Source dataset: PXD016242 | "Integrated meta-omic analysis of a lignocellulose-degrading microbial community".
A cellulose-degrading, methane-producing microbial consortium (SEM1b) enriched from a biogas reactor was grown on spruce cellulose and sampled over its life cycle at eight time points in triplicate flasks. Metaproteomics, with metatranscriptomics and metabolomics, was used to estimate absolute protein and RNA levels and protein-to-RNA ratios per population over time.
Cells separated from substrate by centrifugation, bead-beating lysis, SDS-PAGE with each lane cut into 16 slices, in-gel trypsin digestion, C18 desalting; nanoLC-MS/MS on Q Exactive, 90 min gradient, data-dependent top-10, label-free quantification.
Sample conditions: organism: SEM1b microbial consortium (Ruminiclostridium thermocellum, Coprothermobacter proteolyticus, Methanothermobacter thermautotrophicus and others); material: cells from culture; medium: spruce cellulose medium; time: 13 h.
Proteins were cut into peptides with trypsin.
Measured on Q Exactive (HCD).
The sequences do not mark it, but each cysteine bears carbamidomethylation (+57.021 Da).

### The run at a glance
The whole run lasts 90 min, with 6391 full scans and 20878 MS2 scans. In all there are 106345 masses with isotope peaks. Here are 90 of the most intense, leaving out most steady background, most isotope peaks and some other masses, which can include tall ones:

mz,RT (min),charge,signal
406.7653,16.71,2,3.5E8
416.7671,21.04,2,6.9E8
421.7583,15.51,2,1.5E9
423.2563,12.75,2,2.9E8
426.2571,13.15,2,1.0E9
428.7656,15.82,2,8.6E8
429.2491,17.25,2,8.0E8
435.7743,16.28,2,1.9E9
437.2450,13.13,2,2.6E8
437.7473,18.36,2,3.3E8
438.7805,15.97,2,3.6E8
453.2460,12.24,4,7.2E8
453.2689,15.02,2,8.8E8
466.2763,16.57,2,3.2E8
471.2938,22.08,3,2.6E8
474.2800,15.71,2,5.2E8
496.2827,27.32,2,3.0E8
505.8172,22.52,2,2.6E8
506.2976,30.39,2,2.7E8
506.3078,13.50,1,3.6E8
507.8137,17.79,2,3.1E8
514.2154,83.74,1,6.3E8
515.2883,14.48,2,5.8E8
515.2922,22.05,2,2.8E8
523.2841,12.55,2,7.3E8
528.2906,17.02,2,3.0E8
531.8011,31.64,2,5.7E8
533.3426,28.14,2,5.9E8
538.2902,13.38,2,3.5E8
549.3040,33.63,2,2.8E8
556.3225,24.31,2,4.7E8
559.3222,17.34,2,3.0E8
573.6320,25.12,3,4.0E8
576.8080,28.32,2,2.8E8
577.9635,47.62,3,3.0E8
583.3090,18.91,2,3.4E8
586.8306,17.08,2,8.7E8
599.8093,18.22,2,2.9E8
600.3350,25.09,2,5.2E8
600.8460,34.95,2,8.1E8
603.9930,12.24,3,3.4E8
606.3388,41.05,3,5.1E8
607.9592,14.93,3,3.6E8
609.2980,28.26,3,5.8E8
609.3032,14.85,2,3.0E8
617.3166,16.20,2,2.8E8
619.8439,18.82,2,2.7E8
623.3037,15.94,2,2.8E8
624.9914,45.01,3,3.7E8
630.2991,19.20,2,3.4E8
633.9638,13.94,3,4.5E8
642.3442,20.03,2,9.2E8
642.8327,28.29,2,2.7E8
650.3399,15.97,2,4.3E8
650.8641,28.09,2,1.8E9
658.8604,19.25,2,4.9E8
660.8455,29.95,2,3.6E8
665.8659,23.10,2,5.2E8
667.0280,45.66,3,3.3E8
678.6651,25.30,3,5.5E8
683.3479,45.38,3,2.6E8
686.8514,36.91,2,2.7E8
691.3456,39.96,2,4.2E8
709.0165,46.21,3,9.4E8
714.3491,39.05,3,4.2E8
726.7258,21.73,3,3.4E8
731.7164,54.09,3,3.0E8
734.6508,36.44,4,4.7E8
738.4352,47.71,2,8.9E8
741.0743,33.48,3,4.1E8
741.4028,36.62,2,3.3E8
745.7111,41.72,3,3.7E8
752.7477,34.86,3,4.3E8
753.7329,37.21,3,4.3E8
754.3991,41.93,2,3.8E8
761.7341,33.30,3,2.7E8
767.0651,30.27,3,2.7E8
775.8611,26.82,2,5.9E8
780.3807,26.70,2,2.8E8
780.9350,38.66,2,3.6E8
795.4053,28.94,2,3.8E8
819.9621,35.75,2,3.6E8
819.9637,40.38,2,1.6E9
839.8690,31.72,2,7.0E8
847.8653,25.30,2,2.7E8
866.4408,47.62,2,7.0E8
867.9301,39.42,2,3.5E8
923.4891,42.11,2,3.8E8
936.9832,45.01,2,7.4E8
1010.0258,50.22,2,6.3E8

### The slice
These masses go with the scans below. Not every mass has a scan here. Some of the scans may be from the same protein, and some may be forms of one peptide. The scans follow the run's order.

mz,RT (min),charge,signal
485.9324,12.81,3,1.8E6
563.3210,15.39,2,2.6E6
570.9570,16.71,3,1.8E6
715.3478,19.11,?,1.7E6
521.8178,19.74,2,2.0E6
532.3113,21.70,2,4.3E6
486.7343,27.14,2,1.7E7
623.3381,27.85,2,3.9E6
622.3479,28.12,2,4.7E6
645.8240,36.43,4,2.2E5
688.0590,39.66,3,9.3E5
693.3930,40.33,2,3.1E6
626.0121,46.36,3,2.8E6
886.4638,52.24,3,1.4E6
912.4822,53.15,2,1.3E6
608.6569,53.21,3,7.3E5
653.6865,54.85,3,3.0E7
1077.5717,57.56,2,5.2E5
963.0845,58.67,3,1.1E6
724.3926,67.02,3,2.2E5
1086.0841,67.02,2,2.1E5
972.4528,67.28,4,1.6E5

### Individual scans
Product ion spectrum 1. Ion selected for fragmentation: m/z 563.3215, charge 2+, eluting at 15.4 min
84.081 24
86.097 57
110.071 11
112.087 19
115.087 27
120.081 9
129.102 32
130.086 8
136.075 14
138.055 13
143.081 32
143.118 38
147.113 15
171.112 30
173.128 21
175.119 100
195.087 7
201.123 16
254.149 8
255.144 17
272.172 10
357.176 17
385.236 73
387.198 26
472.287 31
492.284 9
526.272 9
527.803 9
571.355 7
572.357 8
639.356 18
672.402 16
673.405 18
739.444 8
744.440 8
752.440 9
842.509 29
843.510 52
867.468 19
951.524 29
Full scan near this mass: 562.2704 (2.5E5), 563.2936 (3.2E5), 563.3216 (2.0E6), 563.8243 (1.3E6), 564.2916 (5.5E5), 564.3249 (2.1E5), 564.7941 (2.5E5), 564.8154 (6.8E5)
Annotation: imm(L/I) 86.097; imm(R-17) 112.087; a2 115.087; b2 143.081; internal AV-28 143.118; internal AV 171.112; y1 175.119; b4 357.176; y6^2 385.236; y3 387.198; y8^2 492.284; y4-17 526.272; y9^2 527.803; y5-17 639.356; b7 739.444; y6-17 752.440; y7-17 867.468; b9 951.524
Leading candidate: AAVDILRPDR
Confidence: 0.85

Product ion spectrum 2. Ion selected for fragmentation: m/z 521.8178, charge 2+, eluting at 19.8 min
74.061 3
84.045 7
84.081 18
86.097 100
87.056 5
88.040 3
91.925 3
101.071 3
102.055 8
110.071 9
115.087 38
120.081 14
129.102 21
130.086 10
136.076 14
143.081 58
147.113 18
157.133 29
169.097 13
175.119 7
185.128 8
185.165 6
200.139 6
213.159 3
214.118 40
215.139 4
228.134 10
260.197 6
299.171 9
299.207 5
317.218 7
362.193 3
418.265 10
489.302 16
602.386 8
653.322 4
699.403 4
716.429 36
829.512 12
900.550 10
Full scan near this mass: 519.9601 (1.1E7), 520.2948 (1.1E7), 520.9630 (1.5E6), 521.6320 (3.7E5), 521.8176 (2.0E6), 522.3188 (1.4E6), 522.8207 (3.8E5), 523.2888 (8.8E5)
Annotation: imm(T) 74.061; imm(K-17) 84.081; imm(L/I) 86.097; imm(N) 87.056; a2 115.087; y1-18 129.102; y1-17 130.086; b2 143.081; y1 147.113; internal AI-28 157.133; internal AI 185.128; internal IN-28 200.139; b3 214.118; internal IN 228.134; y2 260.197; internal AIN 299.171; y3-18 299.207; y3 317.218; y4 418.265; y5 489.302; y6 602.386; y7-17 699.403; y7 716.429; y8 829.512; y9 900.550
Leading candidate: AAAINIATGLK
Confidence: 0.99

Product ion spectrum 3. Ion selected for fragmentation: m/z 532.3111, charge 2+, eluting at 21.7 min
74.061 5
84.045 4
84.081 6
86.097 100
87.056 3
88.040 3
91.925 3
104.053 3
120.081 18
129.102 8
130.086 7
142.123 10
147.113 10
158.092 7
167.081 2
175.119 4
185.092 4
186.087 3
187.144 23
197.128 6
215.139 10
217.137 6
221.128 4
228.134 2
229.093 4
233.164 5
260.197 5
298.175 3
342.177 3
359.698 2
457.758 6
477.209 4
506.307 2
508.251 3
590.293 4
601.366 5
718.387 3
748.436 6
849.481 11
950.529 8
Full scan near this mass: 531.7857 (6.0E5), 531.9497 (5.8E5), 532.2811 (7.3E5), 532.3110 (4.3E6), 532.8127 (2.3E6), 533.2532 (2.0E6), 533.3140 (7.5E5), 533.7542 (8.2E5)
Annotation: imm(T) 74.061; imm(K-17) 84.081; imm(L/I) 86.097; imm(N) 87.056; imm(F) 120.081; y1-18 129.102; y1-17 130.086; y1 147.113; a2 187.144; b2-18 197.128; b2 215.139; internal NI 228.134; internal NN 229.093; y2 260.197; b3-18 298.175; internal NNI 342.177; internal TFNN 477.209; y5 601.366; y6 748.436; y7 849.481; y8 950.529
Leading candidate: ITTFNNIIK
Confidence: 0.99

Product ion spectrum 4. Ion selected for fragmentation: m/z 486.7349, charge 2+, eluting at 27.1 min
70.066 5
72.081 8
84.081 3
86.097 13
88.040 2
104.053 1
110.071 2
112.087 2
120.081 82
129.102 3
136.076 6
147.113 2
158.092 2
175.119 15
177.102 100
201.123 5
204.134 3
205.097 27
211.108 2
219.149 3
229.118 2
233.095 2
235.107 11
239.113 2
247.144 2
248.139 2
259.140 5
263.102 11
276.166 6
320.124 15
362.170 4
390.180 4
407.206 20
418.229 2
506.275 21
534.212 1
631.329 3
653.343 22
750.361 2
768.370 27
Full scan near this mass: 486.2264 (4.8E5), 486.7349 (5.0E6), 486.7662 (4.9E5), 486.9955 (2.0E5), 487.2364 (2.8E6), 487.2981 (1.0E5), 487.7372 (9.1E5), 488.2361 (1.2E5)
Annotation: imm(K-17) 84.081; imm(L/I) 86.097; imm(D) 88.040; imm(F) 120.081; y1-18 129.102; imm(Y) 136.076; y1 147.113; a2 177.102; b2 205.097; b3 320.124; y5 653.343; y6-18 750.361; y6 768.370
Leading candidate: FGDTYLEK
Confidence: 0.70

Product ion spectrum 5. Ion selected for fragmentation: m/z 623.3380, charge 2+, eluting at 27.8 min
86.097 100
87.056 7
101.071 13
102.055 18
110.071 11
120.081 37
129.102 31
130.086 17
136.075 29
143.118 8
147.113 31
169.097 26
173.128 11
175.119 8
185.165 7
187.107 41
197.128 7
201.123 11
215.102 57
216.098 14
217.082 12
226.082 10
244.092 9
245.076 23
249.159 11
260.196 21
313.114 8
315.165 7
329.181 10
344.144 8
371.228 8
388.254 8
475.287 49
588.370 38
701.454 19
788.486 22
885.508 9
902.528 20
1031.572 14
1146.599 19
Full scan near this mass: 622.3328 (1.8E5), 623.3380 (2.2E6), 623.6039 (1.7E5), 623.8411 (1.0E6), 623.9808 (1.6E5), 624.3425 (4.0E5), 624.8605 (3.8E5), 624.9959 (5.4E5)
Annotation: imm(L/I) 86.097; imm(N) 87.056; imm(Q) 101.071; imm(E) 102.055; y1-18 129.102; y1-17 130.086; y1 147.113; internal SL-28 173.128; a2 187.107; internal SL 201.123; b2 215.102; internal SQ 216.098; internal DE-28 217.082; internal EN-18 226.082; internal EN 244.092; internal DE 245.076; y2 260.196; internal NSL 315.165; internal LSQ 329.181; b3 344.144; y3-17 371.228; y3 388.254; y4 475.287; y5 588.370; y6 701.454; y7 788.486; y8-17 885.508; y8 902.528; y9 1031.572; y10 1146.599
Leading candidate: VDENSLLSQLK
Confidence: 0.99

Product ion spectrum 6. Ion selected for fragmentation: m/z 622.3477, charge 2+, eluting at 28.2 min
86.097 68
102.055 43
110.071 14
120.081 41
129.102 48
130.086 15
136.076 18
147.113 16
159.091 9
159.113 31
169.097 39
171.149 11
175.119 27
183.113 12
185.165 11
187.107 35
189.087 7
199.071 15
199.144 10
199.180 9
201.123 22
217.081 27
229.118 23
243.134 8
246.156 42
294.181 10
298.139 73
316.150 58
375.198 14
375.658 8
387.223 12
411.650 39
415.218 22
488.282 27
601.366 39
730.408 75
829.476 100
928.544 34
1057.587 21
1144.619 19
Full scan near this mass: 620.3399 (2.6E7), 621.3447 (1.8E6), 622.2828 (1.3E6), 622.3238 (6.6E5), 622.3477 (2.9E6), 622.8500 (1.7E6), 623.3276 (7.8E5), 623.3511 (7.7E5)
Annotation: imm(L/I) 86.097; imm(E) 102.055; a2 159.113; b2-18 169.097; internal VV-28 171.149; y1 175.119; b2 187.107; internal SE-28 189.087; internal SE-18 199.071; internal VV 199.144; internal EV-28 201.123; internal SE 217.081; internal EV 229.118; internal EI 243.134; y2 246.156; b3-18 298.139; b3 316.150; y3 375.198; a4 387.223; b4 415.218; y4 488.282; y5 601.366; y6 730.408; y7 829.476; y8 928.544; y9 1057.587; y10 1144.619
Leading candidate: VSEVVEIIEAR
Confidence: 0.99

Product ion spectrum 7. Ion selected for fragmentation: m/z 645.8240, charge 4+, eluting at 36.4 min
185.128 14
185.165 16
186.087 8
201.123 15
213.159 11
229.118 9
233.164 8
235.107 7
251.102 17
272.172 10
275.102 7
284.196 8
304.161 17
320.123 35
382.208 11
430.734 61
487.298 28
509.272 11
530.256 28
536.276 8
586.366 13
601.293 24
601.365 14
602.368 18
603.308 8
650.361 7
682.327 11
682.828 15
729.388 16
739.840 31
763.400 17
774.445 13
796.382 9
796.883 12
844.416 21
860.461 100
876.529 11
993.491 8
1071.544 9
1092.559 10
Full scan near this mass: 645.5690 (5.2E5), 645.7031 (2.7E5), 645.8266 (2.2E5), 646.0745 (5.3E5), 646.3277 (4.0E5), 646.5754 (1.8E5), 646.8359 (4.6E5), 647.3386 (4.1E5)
Annotation: no ion series assigned
Leading candidate: unidentified

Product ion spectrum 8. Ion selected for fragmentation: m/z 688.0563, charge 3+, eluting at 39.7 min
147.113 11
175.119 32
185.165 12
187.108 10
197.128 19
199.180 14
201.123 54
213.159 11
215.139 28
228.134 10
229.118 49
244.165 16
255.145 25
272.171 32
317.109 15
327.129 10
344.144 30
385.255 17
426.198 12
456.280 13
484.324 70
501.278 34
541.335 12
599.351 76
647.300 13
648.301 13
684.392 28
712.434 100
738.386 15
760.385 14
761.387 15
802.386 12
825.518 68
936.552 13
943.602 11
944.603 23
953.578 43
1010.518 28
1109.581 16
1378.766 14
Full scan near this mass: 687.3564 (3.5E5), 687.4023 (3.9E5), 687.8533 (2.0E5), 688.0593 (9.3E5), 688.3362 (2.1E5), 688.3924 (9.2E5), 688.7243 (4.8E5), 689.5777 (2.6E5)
Annotation: y1 175.119; internal VI-28 185.165; a2 201.123; internal VI 213.159; internal VQ 228.134; b2 229.118; y2-17 255.145; y2 272.171; internal PDN 327.129; b3 344.144; y3 385.255; internal PDNV 426.198; internal DVKL 456.280; y4 484.324; y5 599.351; b6 684.392; y6 712.434; y7 825.518; y8-17 936.552; y8 953.578; b9 1010.518; b10 1109.581; y12 1378.766
Leading candidate: VEDVKLPDNVQIIDVIPR
Confidence: 0.99

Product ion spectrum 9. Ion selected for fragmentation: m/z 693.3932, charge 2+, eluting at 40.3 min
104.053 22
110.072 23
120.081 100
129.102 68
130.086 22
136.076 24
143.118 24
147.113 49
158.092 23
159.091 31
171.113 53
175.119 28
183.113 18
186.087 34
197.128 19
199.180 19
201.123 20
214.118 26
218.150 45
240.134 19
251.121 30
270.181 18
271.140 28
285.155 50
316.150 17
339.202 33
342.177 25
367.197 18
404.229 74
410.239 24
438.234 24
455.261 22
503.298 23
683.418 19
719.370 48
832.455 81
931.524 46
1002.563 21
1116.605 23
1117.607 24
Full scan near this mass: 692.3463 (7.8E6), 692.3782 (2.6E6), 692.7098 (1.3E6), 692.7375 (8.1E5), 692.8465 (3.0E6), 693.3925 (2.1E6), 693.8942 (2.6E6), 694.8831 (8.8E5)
Annotation: y1-18 129.102; y1-17 130.086; a2 143.118; y1 147.113; internal NA-28 158.092; imm(W) 159.091; b2 171.113; internal NA 186.087; y2-17 201.123; internal VN 214.118; y2 218.150; b3 270.181; internal GVN 271.140; internal VNA 285.155; internal SEV 316.150; internal GVNA 342.177; b4-17 367.197; y3 404.229; b5-17 438.234; b5 455.261; y4 503.298; y6 719.370; y7 832.455; y8 931.524; y9 1002.563; y10 1116.605; y10 M+1 1117.607
Leading candidate: LGVNAVLSEVWAK
Confidence: 0.99

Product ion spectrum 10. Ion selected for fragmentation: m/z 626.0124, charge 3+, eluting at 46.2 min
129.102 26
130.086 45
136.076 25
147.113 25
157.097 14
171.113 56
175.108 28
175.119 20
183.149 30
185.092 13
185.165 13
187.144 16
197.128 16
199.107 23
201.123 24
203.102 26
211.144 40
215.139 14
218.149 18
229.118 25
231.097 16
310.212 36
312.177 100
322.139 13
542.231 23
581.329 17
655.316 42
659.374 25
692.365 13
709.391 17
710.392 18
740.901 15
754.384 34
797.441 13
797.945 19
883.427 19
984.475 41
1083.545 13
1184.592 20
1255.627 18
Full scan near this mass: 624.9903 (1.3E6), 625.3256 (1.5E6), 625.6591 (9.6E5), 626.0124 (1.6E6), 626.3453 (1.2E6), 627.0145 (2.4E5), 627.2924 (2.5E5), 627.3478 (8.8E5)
Annotation: a2 171.113; y1 175.119; internal PL-28 183.149; b2 199.107; internal TV 201.123; internal TE-28 203.102; internal PL 211.144; internal EV 229.118; internal TE 231.097; internal PLV 310.212; y2 312.177; y4 542.231; y5 655.316; y6 754.384; y7 883.427; y8 984.475; y9 1083.545; y10 1184.592; y11 1255.627
Leading candidate: TPPLVIATVTEVLDDHR
Confidence: 0.99

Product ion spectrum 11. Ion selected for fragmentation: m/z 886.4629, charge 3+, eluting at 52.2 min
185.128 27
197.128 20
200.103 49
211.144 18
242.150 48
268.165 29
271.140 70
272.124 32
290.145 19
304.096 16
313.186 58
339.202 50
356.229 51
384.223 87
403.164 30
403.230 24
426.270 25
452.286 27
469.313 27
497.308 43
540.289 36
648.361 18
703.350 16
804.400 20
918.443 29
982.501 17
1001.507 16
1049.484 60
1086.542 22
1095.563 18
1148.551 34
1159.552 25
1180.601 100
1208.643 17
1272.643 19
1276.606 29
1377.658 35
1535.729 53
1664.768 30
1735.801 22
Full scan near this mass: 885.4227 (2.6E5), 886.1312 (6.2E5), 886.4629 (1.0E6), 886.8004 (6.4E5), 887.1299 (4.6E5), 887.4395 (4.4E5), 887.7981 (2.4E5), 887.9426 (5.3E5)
Annotation: b2 185.128; b4-18 339.202; y3 403.230; y8 982.501; b11 1086.542; y10 1180.601
Leading candidate: ALATTSEGQNLYILPTYTAMLEVR picked at isotope +2
Confidence: 0.60

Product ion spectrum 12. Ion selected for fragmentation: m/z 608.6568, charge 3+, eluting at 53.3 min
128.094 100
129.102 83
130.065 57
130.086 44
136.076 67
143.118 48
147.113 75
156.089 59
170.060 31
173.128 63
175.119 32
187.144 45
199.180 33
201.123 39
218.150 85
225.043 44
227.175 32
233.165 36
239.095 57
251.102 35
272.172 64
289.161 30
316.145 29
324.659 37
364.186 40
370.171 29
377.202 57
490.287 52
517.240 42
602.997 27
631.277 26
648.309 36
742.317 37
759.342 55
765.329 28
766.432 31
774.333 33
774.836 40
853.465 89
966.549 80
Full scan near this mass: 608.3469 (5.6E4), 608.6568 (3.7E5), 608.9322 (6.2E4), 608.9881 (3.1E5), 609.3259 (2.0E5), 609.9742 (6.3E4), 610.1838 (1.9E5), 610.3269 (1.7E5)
Annotation: y1-18 129.102; y1-17 130.086; imm(Y) 136.076; y1 147.113; internal LSY 364.186; b4 370.171; y3 377.202; y4 490.287; b5 517.240; b6 631.277; b7-17 742.317; b7 759.342; y6 766.432; y7 853.465; y8 966.549
Leading candidate: NPTGFNQVLSYLLTEK
Confidence: 0.99

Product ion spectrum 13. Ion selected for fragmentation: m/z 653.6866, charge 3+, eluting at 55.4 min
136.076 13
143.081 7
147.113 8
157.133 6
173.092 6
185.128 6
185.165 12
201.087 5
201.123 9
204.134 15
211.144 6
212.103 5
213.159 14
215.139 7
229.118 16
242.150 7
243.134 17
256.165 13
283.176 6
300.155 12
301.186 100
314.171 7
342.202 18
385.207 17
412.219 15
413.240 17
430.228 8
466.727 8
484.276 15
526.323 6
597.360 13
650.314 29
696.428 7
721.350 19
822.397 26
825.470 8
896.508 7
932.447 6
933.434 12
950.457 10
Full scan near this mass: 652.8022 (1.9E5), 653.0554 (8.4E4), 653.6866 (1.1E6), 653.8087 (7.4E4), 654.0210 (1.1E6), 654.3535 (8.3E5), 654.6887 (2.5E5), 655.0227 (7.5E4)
Annotation: no ion series assigned
Leading candidate: unknown

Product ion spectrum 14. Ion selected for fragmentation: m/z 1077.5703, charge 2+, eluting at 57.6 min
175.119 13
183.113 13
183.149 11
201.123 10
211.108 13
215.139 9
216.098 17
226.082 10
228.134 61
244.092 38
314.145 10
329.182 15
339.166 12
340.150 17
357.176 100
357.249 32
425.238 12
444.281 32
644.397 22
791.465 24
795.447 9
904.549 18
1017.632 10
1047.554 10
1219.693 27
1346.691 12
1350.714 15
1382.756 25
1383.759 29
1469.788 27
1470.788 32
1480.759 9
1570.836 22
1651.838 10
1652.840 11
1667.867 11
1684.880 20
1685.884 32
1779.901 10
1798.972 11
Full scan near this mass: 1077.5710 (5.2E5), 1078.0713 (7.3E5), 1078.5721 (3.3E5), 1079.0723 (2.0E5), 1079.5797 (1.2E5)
Annotation: internal SL-18 183.113; internal SL 201.123; b2-17 211.108; internal NT 216.098; internal NE-18 226.082; b2 228.134; internal NE 244.092; a3 329.182; b3-18 339.166; b3-17 340.150; b3 357.176; y3 357.249; y4 444.281; y6 644.397; y7 791.465; y8 904.549; y9 1017.632; y11 1219.693; y12 1382.756; y12 M+1 1383.759; y13 1469.788; y13 M+1 1470.788; y14 1570.836; y15 1684.880; y15 M+1 1685.884
Leading candidate: INELNTSYSDIIFSLSPIK
Confidence: 0.99

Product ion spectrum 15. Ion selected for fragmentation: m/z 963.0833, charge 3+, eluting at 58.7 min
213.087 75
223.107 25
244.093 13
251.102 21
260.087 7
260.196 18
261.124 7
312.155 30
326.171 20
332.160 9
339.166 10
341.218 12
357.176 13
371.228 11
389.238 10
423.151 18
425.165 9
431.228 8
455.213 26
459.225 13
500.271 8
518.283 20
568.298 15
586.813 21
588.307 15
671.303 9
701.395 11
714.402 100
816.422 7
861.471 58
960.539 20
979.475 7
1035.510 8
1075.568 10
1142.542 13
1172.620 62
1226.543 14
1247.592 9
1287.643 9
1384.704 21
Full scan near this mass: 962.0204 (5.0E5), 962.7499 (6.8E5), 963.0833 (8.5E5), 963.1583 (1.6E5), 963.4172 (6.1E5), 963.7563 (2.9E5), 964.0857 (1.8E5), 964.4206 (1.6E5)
Annotation: no ion series assigned
Leading candidate: none found

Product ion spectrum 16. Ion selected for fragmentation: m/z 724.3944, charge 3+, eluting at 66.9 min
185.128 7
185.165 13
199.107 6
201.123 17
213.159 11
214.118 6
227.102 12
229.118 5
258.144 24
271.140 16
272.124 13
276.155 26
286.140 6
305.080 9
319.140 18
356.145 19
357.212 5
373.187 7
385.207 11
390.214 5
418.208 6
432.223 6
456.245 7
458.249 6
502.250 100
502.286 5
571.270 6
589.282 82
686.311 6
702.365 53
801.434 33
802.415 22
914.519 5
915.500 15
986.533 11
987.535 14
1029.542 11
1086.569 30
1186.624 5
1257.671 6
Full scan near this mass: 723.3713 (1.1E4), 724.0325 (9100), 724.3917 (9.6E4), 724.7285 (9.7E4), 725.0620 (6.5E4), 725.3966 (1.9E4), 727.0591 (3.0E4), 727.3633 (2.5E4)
Annotation: internal IA 185.128; internal LV-28 185.165; internal PE-28 199.107; internal LS 201.123; internal LV 213.159; b2 214.118; internal PE 227.102; internal DL 229.118; y2-18 258.144; b3 271.140; internal AEA 272.124; y2 276.155; y5-18^2 286.140; internal NGF 319.140; internal PEE 356.145; internal IAEA 385.207; a4 390.214; b4 418.208; internal NGFI 432.223; y4 502.250; y5-18 571.270; y5 589.282; y6 702.365; y7 801.434; b8 802.415; y8 914.519; b9 915.500; b10 986.533; b10 M+1 987.535; y9 1029.542; y10 1086.569
Leading candidate: VNGFIAEALAVGDLVLSPEEK
Confidence: 0.99

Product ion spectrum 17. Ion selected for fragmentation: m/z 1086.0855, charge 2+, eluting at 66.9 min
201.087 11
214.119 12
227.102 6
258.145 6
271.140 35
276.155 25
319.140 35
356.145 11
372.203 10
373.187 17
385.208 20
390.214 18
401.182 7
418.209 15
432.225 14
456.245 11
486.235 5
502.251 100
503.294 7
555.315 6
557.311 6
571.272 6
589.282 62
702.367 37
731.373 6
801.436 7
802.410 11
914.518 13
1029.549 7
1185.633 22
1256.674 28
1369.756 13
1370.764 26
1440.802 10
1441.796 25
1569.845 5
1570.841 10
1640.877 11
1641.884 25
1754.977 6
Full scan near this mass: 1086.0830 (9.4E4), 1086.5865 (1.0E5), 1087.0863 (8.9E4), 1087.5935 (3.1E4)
Same neutral mass as scan 16, at another charge and at about the same time. Shared peaks include scan 16's b8, y2, y4, y5, y6, y7, y8 and y9.
Annotation: internal AE 201.087; b2 214.119; internal PE 227.102; y2-18 258.145; b3 271.140; y2 276.155; internal NGF 319.140; internal PEE 356.145; internal IAEA 385.208; a4 390.214; b4-17 401.182; b4 418.209; internal NGFI 432.225; y4 502.251; y5-18 571.272; y5 589.282; y6 702.367; b7 731.373; y7 801.436; b8 802.410; y8 914.518; y9 1029.549; y11 1185.633; y12 1256.674; y13 1369.756; y14 1440.802; y15 1569.845; y15 M+1 1570.841; y16 1640.877
Leading candidate: VNGFIAEALAVGDLVLSPEEK
Confidence: 0.99

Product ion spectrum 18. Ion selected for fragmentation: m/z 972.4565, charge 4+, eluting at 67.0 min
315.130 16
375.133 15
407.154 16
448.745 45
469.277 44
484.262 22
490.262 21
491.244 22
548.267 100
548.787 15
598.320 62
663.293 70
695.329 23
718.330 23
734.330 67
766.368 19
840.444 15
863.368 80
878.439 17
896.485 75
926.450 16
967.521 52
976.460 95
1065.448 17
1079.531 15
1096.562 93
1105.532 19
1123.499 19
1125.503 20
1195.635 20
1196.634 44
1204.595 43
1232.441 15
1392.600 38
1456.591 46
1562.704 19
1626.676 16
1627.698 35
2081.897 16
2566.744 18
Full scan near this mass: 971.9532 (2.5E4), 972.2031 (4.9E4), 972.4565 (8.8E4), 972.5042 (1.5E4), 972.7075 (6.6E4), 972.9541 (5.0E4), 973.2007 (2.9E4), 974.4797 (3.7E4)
Annotation: no ion series assigned
Leading candidate: unknown

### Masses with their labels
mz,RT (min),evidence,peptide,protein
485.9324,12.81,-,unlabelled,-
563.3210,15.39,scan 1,AAVDILRPDR,ftsA
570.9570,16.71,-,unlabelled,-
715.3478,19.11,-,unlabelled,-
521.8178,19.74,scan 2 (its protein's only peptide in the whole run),AAAINIATGLK,YD repeat-containing protein (A3DF76) (rests on one peptide)
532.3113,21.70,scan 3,ITTFNNIIK,ftsA
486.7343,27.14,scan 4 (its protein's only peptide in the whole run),FGDTYLEK (uncertain),"DUF523 and DUF1722 domain-containing protein (A0A842YQQ0), if the peptide is right (rests on one peptide)"
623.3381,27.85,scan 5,VDENSLLSQLK,asnA
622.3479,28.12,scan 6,VSEVVEIIEAR,ftsA
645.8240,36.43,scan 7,unlabelled,-
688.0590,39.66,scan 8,VEDVKLPDNVQIIDVIPR,ftsA
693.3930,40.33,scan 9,LGVNAVLSEVWAK,fhs1
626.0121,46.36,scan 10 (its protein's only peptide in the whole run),TPPLVIATVTEVLDDHR,pan (rests on one peptide)
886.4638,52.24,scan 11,ALATTSEGQNLYILPTYTAMLEVR picked at isotope +2 (uncertain),"murT, if the peptide is right"
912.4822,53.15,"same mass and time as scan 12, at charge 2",NPTGFNQVLSYLLTEK,murT
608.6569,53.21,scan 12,NPTGFNQVLSYLLTEK,murT
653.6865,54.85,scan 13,unlabelled,-
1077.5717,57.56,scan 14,INELNTSYSDIIFSLSPIK,murT
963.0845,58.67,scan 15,unlabelled,-
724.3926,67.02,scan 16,VNGFIAEALAVGDLVLSPEEK,ftsA
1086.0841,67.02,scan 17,VNGFIAEALAVGDLVLSPEEK,ftsA
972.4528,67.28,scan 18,unlabelled,-

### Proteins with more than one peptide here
- Scans 1, 3, 6, 8, 16 and 17: 5 peptides of Cell division protein FtsA (ftsA, A3DCK3, Acetivibrio thermocellus). These scans cover residues 90-99, 113-130, 162-170, 179-199 and 287-297 of its 413 residues.
- Scans 12 and 14: 2 peptides of Lipid II isoglutaminyl synthase (glutamine-hydrolyzing) subunit MurT (murT, A3DCJ9, Acetivibrio thermocellus). These scans cover residues 249-267 and 338-353 of its 467 residues. Scan 11 may belong here too.